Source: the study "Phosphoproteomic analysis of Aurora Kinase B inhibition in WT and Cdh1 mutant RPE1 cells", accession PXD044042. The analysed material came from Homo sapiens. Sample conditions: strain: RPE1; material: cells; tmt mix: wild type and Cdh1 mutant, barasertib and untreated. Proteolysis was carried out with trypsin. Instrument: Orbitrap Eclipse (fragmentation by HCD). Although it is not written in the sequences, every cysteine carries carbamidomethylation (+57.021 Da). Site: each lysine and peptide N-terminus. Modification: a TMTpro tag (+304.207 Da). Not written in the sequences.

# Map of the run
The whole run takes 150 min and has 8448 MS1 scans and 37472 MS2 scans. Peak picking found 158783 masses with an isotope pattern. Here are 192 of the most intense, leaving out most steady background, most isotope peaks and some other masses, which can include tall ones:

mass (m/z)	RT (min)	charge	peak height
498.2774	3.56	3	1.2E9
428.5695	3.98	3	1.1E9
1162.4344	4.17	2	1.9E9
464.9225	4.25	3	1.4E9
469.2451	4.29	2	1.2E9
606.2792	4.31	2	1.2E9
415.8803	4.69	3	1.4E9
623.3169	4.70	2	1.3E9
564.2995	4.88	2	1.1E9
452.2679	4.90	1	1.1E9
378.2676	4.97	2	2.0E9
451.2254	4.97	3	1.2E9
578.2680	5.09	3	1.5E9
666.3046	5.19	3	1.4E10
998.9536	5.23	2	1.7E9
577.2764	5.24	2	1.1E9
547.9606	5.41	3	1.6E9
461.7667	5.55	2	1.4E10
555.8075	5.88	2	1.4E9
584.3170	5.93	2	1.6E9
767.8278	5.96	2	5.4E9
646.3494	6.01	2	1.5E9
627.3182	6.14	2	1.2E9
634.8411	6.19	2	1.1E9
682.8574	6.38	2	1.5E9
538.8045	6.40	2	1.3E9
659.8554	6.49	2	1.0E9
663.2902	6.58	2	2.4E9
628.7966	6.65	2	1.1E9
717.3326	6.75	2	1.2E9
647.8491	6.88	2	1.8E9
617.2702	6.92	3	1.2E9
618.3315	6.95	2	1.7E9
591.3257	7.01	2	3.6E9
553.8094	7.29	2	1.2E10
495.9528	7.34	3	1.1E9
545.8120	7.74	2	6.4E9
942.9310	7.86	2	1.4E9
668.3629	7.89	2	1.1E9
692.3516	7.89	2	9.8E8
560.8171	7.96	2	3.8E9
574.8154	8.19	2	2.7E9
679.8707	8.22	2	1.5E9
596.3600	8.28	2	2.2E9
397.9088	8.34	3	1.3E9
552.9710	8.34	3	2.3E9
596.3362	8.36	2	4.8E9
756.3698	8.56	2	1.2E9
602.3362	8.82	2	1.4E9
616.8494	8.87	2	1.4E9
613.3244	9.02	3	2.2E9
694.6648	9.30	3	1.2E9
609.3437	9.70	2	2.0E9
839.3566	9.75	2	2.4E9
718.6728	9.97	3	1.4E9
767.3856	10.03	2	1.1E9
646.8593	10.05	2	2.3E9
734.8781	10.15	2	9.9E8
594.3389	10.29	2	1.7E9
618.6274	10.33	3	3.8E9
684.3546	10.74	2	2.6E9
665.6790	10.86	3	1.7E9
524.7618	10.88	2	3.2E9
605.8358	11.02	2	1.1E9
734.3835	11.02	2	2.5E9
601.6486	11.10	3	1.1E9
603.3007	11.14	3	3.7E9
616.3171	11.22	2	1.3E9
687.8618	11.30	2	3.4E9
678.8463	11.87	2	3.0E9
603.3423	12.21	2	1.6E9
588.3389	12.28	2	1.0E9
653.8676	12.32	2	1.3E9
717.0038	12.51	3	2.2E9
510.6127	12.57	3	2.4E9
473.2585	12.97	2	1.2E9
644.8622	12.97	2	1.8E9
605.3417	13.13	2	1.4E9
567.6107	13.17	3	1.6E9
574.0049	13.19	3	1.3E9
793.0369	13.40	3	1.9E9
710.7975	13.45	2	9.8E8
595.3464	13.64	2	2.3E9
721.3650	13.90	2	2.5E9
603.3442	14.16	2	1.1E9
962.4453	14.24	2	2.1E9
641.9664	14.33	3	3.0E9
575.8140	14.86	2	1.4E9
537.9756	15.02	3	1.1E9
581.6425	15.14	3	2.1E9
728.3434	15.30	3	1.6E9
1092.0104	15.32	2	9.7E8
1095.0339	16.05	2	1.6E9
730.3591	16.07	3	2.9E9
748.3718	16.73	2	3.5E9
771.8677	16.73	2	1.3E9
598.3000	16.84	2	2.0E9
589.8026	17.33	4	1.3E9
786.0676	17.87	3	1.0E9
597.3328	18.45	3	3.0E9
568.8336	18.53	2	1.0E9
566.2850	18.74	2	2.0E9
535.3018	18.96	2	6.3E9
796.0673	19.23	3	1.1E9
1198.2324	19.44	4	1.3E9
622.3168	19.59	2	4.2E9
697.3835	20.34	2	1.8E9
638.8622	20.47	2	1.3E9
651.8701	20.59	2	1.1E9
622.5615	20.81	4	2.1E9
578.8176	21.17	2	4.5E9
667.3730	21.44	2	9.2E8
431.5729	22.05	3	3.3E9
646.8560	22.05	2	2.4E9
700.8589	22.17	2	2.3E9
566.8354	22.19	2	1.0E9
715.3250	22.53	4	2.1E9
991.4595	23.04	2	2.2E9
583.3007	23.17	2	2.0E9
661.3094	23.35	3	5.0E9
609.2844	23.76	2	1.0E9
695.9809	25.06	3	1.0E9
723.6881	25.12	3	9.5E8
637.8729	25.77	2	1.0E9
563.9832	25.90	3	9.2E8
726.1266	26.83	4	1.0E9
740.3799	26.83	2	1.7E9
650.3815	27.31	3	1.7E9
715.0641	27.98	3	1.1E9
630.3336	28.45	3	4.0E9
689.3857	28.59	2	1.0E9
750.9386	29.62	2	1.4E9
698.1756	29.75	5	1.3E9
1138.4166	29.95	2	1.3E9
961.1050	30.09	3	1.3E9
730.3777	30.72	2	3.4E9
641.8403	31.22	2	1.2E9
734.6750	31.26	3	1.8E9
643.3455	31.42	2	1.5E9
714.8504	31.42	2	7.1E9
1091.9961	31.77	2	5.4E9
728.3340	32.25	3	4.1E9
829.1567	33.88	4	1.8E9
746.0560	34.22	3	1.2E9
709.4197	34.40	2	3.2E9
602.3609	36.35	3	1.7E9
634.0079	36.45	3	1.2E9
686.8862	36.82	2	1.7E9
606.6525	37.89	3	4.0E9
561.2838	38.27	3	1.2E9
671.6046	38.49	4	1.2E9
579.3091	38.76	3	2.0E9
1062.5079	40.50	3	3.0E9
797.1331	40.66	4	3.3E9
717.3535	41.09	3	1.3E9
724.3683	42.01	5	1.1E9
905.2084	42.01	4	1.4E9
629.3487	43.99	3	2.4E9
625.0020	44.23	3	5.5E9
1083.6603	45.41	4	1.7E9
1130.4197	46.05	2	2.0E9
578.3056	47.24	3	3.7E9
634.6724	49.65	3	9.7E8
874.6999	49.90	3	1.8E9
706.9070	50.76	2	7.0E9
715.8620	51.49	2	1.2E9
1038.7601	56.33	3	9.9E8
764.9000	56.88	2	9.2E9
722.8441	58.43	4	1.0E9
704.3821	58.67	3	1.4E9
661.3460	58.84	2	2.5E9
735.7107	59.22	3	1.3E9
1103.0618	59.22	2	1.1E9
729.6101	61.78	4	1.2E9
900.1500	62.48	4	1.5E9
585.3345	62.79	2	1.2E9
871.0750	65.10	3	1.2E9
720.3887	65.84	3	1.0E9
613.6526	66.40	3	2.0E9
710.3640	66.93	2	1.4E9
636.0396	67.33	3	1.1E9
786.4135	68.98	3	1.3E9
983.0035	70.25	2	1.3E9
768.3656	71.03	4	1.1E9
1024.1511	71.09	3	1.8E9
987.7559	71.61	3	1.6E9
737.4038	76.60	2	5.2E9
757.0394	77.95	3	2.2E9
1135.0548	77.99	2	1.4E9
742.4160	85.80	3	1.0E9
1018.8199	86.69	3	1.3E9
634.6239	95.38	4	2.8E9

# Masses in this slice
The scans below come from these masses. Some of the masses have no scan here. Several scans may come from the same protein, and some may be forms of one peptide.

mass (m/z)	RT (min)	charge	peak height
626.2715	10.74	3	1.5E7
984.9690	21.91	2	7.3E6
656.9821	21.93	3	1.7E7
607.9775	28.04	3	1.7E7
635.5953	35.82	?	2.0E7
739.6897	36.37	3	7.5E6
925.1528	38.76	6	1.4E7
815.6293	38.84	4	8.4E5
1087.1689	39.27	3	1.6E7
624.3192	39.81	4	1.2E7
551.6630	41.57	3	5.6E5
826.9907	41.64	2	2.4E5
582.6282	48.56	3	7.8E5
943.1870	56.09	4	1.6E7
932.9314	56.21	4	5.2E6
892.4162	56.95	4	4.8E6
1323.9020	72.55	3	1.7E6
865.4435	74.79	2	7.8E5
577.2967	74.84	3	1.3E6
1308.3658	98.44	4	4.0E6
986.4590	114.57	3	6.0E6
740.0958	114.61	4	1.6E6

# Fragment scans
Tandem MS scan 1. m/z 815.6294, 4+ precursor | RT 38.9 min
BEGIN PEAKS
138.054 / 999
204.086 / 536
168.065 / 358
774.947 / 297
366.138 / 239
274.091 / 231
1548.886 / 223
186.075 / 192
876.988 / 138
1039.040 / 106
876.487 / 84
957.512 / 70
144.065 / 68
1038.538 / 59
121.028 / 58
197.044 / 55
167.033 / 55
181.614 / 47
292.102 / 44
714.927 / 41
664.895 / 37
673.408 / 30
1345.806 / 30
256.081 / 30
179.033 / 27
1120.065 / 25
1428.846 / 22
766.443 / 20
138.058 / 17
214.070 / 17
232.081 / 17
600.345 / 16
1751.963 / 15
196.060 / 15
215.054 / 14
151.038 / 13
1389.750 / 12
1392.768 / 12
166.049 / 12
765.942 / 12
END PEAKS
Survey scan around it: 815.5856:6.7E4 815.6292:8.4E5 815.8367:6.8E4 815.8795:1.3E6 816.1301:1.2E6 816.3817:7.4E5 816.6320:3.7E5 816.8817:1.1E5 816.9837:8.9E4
Candidate: not identified

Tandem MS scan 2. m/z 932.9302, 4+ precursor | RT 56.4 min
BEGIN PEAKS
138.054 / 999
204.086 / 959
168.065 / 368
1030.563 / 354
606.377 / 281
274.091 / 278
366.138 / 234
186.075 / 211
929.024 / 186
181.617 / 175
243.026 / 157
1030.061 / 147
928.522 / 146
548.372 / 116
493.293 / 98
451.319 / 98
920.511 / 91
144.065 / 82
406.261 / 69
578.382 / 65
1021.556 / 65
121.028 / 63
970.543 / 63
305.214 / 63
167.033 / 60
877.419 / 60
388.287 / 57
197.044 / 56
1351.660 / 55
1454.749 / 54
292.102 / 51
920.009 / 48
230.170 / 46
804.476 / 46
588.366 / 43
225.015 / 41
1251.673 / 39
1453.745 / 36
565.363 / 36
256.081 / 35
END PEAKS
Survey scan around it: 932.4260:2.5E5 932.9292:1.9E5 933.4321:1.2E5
Candidate: TSIPTINMEN[Glycan:HexNAc3Hex6NeuAc1]K (90%)
From: Integrin alpha-3 (ITGA3, P26006)
Interpreted peaks:
ion	m/z
oxonium HexNAc fragment	138.054
oxonium HexNAc	204.086
oxonium HexNAc-2H2O	168.065
Y1^2+ iso1	1030.563
b3	606.377
oxonium NeuAc-H2O	274.091
oxonium HexHexNAc	366.138
oxonium HexNAc-H2O	186.075
Y0^2+ iso1	929.024
Y1^2+	1030.061
Y0^2+	928.522
b2	493.293
y1	451.319
oxonium HexNAc fragment	144.065
b1	406.261
a3	578.382
intact tag	305.214
oxonium NeuAc	292.102
b5	804.476
b3-H2O	588.366
y2	565.363

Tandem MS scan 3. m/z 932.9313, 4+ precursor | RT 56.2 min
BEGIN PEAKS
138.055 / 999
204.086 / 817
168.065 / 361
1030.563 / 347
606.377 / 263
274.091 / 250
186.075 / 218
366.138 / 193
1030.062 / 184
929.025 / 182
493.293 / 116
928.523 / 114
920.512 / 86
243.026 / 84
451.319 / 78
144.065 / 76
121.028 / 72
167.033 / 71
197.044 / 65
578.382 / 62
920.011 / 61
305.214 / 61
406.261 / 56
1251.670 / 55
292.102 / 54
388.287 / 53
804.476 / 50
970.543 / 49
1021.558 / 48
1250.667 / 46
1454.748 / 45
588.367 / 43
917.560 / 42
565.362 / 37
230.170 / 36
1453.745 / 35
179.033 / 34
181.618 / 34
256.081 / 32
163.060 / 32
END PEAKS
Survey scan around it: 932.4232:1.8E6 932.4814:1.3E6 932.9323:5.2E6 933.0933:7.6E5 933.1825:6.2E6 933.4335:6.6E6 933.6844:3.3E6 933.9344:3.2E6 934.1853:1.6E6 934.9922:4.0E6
Candidate: TSIPTINMEN[Glycan:HexNAc3Hex6NeuAc1]K (90%)
From: Integrin alpha-3 (ITGA3, P26006)
Interpreted peaks:
ion	m/z
oxonium HexNAc fragment	138.055
oxonium HexNAc	204.086
oxonium HexNAc-2H2O	168.065
Y1^2+ iso1	1030.563
b3	606.377
oxonium NeuAc-H2O	274.091
oxonium HexNAc-H2O	186.075
oxonium HexHexNAc	366.138
Y1^2+	1030.062
Y0^2+ iso1	929.025
b2	493.293
Y0^2+	928.523
y1	451.319
oxonium HexNAc fragment	144.065
a3	578.382
intact tag	305.214
b1	406.261
y8 iso1	1251.670
oxonium NeuAc	292.102
b5	804.476
y8	1250.667
b3-H2O	588.367
b6	917.560
y2	565.362

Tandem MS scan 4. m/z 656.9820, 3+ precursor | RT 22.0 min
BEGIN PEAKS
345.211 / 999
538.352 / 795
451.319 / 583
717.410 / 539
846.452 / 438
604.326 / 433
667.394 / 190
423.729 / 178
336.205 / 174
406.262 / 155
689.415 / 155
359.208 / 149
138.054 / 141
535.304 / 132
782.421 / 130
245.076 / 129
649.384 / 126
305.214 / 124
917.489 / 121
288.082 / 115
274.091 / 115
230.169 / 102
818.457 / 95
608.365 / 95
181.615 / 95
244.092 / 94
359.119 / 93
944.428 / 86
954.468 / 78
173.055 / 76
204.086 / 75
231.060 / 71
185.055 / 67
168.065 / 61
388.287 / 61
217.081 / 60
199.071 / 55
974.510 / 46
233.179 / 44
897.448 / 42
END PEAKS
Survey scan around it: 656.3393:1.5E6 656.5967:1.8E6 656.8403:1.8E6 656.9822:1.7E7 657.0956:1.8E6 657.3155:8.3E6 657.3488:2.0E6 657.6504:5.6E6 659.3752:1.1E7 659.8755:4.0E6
Candidate: TES[Phospho]LEAGDDESK (99%)
From: Isoform 2 of Zinc finger CCCH domain-containing protein 13 (ZC3H13, Q5T200-2)
Interpreted peaks:
ion	m/z
y2	538.352
y1	451.319
b4-H3PO4	717.410
b5-H3PO4	846.452
b3-H3PO4	604.326
y3	667.394
b1	406.262
b2	535.304
y4	782.421
int DE	245.076
y3-H2O	649.384
intact tag	305.214
b6-H3PO4	917.489
int GDD	288.082
int AGD	244.092
int AGDD	359.119
b5	944.428
y6	954.468
int GD	173.055
int DD	231.060
int ES	217.081
int ES-H2O	199.071
b7-H3PO4	974.510
y5	897.448

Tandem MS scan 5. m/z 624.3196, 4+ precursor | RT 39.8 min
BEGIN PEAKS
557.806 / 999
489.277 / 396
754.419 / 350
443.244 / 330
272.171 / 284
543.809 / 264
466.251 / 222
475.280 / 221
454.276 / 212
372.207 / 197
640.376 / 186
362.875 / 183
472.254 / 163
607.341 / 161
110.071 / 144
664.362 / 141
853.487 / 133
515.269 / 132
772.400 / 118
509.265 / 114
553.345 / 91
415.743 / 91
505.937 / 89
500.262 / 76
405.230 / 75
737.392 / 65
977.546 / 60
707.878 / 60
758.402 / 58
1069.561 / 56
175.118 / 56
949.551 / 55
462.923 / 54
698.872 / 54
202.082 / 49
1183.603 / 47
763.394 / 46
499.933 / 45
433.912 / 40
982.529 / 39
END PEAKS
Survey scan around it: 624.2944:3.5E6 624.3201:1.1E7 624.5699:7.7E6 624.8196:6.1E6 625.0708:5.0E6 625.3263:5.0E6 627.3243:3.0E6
Candidate: RPGQSFHVNSEVNSVLS[Phospho]PR (98%)
From: Pumilio homolog 1 (PUM1, Q14671)
Interpreted peaks:
ion	m/z
b7^2+	557.806
b6^2+	489.277
y7-H3PO4	754.419
b9^3+	443.244
y2	272.171
y4-H3PO4	454.276
b7^3+	372.207
y6-H3PO4	640.376
b10^3+	472.254
b8^2+	607.341
H immonium	110.071
b9^2+	664.362
y8-H3PO4	853.487
b11^3+	515.269
b11^2+	772.400
y5-H3PO4	553.345
b5^2+	415.743
b8^3+	405.230
b6	977.546
b10^2+	707.878
y10-H3PO4	1069.561
y1	175.118
a6	949.551
b10-H2O^2+	698.872
int NS	202.082
y11-H3PO4	1183.603
b11-H2O^2+	763.394
y9-H3PO4	982.529

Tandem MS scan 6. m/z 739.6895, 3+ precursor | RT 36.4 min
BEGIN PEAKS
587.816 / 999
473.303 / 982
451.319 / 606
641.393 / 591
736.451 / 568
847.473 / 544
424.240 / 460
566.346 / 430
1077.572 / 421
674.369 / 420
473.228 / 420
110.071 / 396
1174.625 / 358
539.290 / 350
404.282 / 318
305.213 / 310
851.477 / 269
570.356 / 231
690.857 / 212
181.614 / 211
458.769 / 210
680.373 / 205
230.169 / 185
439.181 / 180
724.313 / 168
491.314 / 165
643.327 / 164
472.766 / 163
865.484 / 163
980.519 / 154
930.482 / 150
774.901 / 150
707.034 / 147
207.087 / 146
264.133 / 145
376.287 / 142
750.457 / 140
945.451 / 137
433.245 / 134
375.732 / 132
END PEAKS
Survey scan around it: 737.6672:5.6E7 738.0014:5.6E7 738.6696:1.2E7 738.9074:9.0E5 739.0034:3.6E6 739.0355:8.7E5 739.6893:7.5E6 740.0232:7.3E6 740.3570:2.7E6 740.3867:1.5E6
Candidate: none found

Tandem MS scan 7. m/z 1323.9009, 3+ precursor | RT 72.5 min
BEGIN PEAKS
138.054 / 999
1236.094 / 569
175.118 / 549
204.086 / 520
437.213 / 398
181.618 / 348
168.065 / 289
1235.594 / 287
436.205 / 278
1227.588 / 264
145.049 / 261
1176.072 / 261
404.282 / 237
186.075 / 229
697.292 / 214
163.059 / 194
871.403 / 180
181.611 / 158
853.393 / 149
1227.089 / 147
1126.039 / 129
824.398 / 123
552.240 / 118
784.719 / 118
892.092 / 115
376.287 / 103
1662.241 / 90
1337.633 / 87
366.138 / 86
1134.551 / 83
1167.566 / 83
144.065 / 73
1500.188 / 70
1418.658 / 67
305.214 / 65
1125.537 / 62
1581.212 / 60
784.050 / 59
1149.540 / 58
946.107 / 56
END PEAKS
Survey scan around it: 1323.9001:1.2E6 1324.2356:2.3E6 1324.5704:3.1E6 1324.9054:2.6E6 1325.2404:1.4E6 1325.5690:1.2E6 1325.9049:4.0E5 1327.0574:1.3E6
Candidate: unknown

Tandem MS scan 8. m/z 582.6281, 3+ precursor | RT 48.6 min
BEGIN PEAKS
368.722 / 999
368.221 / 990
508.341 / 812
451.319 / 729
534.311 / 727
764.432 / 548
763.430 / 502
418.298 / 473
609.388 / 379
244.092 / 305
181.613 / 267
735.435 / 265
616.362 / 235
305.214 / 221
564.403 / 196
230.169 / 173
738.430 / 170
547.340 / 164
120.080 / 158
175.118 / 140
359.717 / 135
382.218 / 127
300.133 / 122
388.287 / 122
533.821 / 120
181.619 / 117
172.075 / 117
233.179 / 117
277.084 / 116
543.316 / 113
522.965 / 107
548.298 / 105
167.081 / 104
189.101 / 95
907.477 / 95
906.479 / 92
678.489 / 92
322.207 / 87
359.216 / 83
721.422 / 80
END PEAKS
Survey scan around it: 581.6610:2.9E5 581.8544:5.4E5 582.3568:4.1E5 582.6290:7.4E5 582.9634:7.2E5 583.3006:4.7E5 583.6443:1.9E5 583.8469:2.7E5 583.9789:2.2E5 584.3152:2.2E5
Candidate: LES[Phospho]FM[Oxidation]ETGK (99%)
From: Interferon-inducible double-stranded RNA-dependent protein kinase activator A (PRKRA, O75569)
Interpreted peaks:
ion	m/z
y2	508.341
y1	451.319
b4-H3PO4	763.430
b1	418.298
y3	609.388
b3-H3PO4	616.362
intact tag	305.214
y4	738.430
b2	547.340
F immonium	120.080

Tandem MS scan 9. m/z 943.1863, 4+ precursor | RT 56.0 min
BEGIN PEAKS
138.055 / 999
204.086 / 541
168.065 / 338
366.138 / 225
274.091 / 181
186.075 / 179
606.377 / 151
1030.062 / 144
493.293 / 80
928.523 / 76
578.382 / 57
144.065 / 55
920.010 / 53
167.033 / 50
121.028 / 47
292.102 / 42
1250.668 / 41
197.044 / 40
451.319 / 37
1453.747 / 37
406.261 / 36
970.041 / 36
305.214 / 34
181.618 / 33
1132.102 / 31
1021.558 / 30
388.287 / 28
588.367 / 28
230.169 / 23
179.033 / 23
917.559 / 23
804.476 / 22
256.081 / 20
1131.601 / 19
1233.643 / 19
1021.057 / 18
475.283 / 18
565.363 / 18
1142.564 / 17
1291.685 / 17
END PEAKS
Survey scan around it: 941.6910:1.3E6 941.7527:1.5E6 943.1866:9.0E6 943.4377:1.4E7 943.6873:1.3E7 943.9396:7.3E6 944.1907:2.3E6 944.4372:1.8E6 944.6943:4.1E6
Candidate: TSIPTINMEN[Glycan:HexNAc4Hex5NeuAc1]K (90%)
From: Integrin alpha-3 (ITGA3, P26006)
Interpreted peaks:
ion	m/z
oxonium HexNAc fragment	138.055
oxonium HexNAc	204.086
oxonium HexNAc-2H2O	168.065
oxonium HexHexNAc	366.138
oxonium NeuAc-H2O	274.091
oxonium HexNAc-H2O	186.075
b3	606.377
Y1^2+	1030.062
b2	493.293
Y0^2+	928.523
a3	578.382
oxonium HexNAc fragment	144.065
oxonium NeuAc	292.102
y8	1250.668
y1	451.319
b1	406.261
intact tag	305.214
Y2^2+ iso1	1132.102
b3-H2O	588.367
b6	917.559
b5	804.476
Y2^2+	1131.601
y8-NH3	1233.643
b2-H2O	475.283
y2	565.363
b9	1291.685

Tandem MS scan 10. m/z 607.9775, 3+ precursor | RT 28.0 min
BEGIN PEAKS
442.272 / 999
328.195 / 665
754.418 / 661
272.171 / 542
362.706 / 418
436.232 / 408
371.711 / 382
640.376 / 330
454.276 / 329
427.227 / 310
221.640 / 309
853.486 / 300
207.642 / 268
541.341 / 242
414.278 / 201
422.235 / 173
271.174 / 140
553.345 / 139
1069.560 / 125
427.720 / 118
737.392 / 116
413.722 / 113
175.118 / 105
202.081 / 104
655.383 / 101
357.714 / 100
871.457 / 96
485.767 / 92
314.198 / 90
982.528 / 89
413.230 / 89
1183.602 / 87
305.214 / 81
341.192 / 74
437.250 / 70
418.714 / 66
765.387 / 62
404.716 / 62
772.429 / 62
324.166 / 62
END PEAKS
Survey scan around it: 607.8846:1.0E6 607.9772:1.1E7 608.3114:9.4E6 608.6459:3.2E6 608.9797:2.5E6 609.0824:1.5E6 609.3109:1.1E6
Compared with scan 5, the neutral mass is about 672.34 Da lighter. The peaks in common include scan 5's y1 and y2. Shifted by that mass, divided by the ion's charge: scan 5's b7^2+ to 221.640 (b1^2+ here), b8^2+ to 271.174 (b2^2+ here), b9^2+ to 328.195 (b3^2+ here), b10^2+ to 371.711 (b4^2+ here), b11^2+ to 436.232 (b5^2+ here).
Candidate: HVNSEVNSVLS[Phospho]PR (99%)
From: Pumilio homolog 1 (PUM1, Q14671)
Interpreted peaks:
ion	m/z
b1	442.272
b3^2+	328.195
y7-H3PO4	754.418
y2	272.171
b4-H2O^2+	362.706
b5^2+	436.232
b4^2+	371.711
y6-H3PO4	640.376
y4-H3PO4	454.276
b5-H2O^2+	427.227
b1^2+	221.640
y8-H3PO4	853.486
b2	541.341
a1	414.278
b2^2+	271.174
y5-H3PO4	553.345
y10-H3PO4	1069.560
b5-NH3^2+	427.720
y1	175.118
int NS	202.081
b3	655.383
b5	871.457
b6^2+	485.767
y9-H3PO4	982.528
y11-H3PO4	1183.602
intact tag	305.214
y3-H3PO4	341.192

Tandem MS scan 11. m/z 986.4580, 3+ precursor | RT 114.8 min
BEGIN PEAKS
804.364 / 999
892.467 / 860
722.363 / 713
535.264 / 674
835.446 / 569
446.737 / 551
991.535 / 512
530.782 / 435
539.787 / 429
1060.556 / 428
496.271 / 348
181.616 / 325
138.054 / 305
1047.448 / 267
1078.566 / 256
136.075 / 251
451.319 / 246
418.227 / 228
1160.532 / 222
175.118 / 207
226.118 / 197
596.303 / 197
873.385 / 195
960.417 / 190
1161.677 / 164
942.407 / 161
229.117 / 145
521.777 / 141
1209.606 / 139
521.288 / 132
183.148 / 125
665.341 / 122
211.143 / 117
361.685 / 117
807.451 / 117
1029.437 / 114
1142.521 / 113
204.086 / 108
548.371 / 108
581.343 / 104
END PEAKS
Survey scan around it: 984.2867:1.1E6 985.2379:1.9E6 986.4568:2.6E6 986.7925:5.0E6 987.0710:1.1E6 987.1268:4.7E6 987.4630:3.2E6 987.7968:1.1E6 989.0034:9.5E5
Candidate: SESGGLGVSMVEYVLSSS[Phospho]PGDSCLR (95%)
From: Pumilio homolog 1 (PUM1, Q14671)
Interpreted peaks:
ion	m/z
y7	804.364
b7	892.467
b5	722.363
y4	535.264
b6	835.446
b8	991.535
b9-H2O	1060.556
y10-H3PO4	1047.448
b9	1078.566
Y immonium	136.075
y11-H3PO4	1160.532
y1	175.118
y8-H3PO4	873.385
y9-H3PO4	960.417
int VE	229.117
b10	1209.606
b2	521.288
b4	665.341
a6	807.451

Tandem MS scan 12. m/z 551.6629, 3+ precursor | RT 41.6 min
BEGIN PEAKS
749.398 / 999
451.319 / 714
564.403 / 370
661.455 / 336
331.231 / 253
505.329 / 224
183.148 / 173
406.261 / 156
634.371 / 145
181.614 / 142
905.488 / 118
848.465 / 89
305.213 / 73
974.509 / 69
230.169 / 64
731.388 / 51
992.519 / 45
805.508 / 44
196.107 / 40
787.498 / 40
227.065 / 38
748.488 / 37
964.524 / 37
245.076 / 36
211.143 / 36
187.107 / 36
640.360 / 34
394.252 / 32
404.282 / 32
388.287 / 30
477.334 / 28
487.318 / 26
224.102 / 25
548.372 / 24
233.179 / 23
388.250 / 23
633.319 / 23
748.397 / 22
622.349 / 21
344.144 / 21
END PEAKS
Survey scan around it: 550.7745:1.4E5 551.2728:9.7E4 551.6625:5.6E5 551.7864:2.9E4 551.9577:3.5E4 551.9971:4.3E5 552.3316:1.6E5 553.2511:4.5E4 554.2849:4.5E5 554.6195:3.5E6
Candidate: TVEDVGSPLK (99%)
From: Integrin alpha-3 (ITGA3, P26006)
Interpreted peaks:
ion	m/z
b4	749.398
y1	451.319
y2	564.403
y3	661.455
y3^2+	331.231
b2	505.329
int PL-CO	183.148
b1	406.261
b3	634.371
b6	905.488
b5	848.465
intact tag	305.213
b7-H2O	974.509
b4-H2O	731.388
b7	992.519
y5	805.508
y5-H2O	787.498
int ED-H2O	227.065
y4	748.488
a7	964.524
int ED	245.076
int PL	211.143
y5-H2O^2+	394.252
a2	477.334
b2-H2O	487.318
int VED	344.144

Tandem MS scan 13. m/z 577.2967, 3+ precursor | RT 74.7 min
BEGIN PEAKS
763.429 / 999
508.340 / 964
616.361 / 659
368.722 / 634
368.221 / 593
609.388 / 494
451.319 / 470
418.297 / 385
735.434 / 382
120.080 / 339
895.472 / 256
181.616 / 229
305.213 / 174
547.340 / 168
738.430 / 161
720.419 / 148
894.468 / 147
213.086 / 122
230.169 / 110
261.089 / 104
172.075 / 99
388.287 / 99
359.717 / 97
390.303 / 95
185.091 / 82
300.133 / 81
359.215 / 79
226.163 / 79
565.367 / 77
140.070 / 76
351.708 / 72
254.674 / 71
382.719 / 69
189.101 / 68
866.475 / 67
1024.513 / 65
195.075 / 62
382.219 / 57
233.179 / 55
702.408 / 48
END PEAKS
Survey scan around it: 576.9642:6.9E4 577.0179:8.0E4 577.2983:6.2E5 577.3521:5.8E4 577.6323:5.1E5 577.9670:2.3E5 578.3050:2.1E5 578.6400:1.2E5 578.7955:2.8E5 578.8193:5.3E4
Compared with scan 8, this peptide measures about 15.99 Da lighter. The peaks in common include scan 8's b1, b2, y1, y2, y3 and y4.
Candidate: LES[Phospho]FMETGK (99%)
From: Interferon-inducible double-stranded RNA-dependent protein kinase activator A (PRKRA, O75569)
Interpreted peaks:
ion	m/z
b4-H3PO4	763.429
y2	508.340
b3-H3PO4	616.361
y3	609.388
y1	451.319
b1	418.297
F immonium	120.080
intact tag	305.213
b2	547.340
y4	738.430
y4-H2O	720.419
b5-H3PO4	894.468
int ME	261.089
a1	390.303
y1^2+	226.163
y2^2+	254.674

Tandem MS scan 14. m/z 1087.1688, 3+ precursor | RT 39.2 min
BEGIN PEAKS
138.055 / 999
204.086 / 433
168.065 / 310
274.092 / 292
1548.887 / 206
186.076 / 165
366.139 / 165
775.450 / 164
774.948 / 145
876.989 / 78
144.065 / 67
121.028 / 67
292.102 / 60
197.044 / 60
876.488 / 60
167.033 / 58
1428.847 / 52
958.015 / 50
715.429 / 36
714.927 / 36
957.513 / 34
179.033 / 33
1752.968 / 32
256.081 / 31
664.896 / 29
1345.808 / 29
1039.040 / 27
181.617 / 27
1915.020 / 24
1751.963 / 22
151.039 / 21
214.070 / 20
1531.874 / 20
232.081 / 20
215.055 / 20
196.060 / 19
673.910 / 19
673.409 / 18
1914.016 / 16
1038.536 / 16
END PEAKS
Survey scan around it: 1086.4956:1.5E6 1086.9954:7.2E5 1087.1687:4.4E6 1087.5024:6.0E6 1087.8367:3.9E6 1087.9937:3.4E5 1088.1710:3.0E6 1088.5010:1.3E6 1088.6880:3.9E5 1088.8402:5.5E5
Candidate: unknown

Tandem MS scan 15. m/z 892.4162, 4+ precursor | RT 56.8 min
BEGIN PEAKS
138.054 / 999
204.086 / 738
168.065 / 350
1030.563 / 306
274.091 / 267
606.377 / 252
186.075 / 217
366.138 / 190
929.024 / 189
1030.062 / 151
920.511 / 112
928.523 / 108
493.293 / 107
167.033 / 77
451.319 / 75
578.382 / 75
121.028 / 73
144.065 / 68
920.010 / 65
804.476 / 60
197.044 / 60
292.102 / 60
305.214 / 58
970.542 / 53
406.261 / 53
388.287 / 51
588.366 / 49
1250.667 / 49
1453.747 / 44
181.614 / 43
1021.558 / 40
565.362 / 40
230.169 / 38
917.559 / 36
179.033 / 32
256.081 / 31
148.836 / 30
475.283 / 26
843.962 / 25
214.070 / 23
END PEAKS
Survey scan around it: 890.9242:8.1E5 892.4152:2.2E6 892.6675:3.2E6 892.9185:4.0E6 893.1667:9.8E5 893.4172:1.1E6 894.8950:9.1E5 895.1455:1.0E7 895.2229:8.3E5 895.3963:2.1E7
Candidate: TSIPTINMEN[Glycan:HexNAc3Hex5NeuAc1]K (90%)
From: Integrin alpha-3 (ITGA3, P26006)
Interpreted peaks:
ion	m/z
oxonium HexNAc fragment	138.054
oxonium HexNAc	204.086
oxonium HexNAc-2H2O	168.065
Y1^2+ iso1	1030.563
oxonium NeuAc-H2O	274.091
b3	606.377
oxonium HexNAc-H2O	186.075
oxonium HexHexNAc	366.138
Y0^2+ iso1	929.024
Y1^2+	1030.062
Y0^2+	928.523
b2	493.293
y1	451.319
a3	578.382
oxonium HexNAc fragment	144.065
b5	804.476
oxonium NeuAc	292.102
intact tag	305.214
b1	406.261
b3-H2O	588.366
y8	1250.667
y2	565.362
b6	917.559
b2-H2O	475.283

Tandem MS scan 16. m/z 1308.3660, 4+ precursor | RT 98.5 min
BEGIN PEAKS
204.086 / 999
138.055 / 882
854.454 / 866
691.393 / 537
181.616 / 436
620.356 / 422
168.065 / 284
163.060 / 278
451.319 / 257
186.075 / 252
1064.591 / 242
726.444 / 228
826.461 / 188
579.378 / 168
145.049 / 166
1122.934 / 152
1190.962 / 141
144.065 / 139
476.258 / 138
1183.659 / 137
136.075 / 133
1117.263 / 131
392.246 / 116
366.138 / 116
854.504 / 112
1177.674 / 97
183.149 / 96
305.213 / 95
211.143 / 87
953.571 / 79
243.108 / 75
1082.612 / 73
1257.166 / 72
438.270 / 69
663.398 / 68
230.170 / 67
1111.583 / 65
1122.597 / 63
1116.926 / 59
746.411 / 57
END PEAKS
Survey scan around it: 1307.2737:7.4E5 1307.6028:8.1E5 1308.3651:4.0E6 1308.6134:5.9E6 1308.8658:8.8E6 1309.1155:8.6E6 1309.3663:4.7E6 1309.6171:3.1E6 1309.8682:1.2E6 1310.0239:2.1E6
Candidate: no peptide assigned

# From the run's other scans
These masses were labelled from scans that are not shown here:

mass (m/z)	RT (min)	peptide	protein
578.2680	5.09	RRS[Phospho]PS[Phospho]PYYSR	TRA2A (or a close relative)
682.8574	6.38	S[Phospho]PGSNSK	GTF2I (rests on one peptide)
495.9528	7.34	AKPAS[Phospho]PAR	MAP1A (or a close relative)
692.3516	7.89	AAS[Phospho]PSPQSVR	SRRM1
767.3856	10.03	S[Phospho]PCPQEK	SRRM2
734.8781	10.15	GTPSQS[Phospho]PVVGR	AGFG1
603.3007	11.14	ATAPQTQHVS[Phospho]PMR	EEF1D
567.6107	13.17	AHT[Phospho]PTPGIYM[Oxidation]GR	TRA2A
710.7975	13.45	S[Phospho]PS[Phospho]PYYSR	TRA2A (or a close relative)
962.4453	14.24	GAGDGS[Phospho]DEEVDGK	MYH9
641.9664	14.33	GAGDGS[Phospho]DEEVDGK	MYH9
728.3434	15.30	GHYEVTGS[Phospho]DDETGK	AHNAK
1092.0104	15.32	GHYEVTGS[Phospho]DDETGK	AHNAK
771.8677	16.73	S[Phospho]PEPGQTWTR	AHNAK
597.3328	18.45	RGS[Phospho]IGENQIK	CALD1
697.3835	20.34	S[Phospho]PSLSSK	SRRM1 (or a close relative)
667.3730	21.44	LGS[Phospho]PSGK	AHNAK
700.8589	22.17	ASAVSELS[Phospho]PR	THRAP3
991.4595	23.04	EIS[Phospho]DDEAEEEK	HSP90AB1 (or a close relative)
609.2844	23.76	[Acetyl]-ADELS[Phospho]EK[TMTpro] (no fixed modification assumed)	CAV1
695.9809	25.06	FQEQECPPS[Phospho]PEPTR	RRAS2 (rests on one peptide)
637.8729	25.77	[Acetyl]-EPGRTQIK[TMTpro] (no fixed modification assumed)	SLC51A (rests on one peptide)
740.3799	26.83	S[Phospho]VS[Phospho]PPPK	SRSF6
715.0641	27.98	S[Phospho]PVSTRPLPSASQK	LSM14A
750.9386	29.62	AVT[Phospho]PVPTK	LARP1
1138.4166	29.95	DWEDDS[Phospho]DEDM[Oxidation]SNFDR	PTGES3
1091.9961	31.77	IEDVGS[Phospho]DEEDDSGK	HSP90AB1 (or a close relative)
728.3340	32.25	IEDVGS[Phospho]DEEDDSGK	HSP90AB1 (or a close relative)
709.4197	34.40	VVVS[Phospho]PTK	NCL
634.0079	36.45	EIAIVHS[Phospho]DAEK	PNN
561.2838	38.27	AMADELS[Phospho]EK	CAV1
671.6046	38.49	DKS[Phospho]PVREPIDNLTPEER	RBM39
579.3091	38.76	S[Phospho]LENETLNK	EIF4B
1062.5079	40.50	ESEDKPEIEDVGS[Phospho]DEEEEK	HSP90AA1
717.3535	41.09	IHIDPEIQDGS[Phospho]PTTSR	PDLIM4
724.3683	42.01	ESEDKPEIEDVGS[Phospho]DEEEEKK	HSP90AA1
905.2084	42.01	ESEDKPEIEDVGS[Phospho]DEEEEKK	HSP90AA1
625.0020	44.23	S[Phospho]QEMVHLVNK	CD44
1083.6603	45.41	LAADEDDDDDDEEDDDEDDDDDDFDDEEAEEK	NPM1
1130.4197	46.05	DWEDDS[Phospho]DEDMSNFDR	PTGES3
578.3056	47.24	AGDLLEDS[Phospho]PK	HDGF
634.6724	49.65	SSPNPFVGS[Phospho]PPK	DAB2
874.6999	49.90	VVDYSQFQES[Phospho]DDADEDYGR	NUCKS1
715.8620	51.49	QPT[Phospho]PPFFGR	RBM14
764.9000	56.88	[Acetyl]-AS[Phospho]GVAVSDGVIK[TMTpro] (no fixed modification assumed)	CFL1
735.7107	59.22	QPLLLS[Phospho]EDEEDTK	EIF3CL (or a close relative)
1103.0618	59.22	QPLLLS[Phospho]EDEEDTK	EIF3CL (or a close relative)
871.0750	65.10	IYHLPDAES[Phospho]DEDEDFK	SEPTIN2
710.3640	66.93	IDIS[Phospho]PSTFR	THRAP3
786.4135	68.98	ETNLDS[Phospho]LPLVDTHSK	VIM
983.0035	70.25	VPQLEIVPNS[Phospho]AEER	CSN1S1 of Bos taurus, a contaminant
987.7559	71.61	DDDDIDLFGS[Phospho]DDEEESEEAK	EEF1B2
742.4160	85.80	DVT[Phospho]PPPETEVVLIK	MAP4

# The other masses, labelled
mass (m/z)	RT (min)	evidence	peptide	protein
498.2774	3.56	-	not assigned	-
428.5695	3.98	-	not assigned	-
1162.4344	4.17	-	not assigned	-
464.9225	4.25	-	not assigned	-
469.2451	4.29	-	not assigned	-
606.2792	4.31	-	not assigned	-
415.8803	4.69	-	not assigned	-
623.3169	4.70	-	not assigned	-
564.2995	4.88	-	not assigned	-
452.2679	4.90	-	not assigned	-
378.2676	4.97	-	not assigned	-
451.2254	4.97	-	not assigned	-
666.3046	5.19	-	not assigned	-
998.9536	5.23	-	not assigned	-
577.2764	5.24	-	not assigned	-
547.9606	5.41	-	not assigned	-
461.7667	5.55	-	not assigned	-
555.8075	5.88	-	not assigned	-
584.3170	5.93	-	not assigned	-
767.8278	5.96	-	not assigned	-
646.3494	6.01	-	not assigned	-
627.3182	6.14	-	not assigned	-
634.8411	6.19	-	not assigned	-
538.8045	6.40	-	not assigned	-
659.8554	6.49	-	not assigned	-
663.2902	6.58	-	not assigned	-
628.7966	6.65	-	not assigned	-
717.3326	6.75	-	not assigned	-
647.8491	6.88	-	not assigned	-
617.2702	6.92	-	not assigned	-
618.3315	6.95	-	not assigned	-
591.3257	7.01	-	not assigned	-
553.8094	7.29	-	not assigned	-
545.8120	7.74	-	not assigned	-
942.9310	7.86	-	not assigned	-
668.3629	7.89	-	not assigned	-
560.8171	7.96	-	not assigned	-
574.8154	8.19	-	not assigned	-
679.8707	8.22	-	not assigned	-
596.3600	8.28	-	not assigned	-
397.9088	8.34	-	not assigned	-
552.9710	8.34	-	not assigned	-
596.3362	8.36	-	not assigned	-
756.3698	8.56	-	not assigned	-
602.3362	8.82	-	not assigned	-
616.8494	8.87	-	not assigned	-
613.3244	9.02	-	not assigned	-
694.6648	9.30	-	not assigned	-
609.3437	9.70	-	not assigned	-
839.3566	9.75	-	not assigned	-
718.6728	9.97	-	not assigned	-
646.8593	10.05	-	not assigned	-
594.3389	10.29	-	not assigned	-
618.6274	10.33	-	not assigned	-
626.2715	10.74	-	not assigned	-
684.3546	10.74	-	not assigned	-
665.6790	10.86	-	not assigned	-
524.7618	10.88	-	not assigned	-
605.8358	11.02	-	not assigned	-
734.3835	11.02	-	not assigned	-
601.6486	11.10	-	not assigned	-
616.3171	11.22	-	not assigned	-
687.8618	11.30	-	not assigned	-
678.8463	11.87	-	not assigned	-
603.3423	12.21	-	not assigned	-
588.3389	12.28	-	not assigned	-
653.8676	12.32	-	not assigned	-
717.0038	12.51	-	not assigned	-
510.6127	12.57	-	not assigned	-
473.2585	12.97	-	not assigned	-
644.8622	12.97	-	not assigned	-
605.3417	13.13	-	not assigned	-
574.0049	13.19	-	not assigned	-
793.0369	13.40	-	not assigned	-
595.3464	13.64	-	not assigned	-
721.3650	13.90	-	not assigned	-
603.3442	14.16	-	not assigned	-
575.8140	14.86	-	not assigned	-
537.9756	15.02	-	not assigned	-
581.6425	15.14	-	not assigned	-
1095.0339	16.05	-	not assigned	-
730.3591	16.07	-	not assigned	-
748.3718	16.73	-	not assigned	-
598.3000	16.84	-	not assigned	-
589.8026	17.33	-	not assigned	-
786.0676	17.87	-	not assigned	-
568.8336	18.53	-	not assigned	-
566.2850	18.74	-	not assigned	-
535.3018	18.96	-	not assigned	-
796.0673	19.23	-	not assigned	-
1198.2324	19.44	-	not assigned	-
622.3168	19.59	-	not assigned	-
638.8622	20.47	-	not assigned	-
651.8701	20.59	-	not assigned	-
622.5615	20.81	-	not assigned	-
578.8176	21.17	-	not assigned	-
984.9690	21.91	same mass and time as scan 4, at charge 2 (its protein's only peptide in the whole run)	TES[Phospho]LEAGDDESK	ZC3H13 (rests on one peptide)
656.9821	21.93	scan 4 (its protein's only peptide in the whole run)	TES[Phospho]LEAGDDESK	ZC3H13 (rests on one peptide)
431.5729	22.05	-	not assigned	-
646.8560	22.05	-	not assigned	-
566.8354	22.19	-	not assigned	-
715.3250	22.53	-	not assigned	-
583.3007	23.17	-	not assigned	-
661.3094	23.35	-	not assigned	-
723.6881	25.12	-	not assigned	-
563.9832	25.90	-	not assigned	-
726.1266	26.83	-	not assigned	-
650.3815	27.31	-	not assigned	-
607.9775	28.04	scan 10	HVNSEVNSVLS[Phospho]PR	PUM1
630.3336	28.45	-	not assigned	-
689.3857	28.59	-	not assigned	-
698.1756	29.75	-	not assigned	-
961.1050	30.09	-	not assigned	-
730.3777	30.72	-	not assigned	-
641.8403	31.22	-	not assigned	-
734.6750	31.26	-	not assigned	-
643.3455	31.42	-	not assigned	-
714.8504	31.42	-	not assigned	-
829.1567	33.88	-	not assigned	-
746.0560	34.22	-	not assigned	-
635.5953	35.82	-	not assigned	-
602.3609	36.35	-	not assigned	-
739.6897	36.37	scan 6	not assigned	-
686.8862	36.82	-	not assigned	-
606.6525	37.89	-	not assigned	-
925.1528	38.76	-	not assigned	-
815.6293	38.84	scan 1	not assigned	-
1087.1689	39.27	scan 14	not assigned	-
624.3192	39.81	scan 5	RPGQSFHVNSEVNSVLS[Phospho]PR	PUM1
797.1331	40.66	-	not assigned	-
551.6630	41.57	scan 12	TVEDVGSPLK	ITGA3
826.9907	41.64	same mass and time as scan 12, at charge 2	TVEDVGSPLK	ITGA3
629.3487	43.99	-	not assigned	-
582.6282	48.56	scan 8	LES[Phospho]FM[Oxidation]ETGK	PRKRA
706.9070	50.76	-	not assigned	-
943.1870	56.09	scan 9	TSIPTINMEN[Glycan:HexNAc4Hex5NeuAc1]K	ITGA3
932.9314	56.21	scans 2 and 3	TSIPTINMEN[Glycan:HexNAc3Hex6NeuAc1]K	ITGA3
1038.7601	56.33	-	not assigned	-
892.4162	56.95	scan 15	TSIPTINMEN[Glycan:HexNAc3Hex5NeuAc1]K	ITGA3
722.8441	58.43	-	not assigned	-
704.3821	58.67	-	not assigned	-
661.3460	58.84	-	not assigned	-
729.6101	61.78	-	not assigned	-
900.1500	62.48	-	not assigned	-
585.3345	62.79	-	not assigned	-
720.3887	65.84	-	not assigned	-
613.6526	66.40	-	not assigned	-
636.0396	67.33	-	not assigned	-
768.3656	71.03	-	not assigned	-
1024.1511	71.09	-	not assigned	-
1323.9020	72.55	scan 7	not assigned	-
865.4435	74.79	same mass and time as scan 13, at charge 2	LES[Phospho]FMETGK	PRKRA
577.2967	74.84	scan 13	LES[Phospho]FMETGK	PRKRA
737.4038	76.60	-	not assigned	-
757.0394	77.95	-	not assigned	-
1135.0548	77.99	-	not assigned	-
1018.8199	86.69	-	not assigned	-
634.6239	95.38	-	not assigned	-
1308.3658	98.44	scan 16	not assigned	-
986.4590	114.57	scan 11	SESGGLGVSMVEYVLSSS[Phospho]PGDSCLR	PUM1
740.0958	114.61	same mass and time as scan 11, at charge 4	SESGGLGVSMVEYVLSSS[Phospho]PGDSCLR	PUM1

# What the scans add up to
- Scans 2, 3, 9, 12 and 15: 2 peptides of Integrin alpha-3 (ITGA3, P26006). These scans cover residues 787-796 and 960-970 of its 1051 residues.
- Scans 5, 10 and 11: 3 peptides of Pumilio homolog 1 (PUM1, Q14671). These scans cover residues 193-236 of its 1186 residues.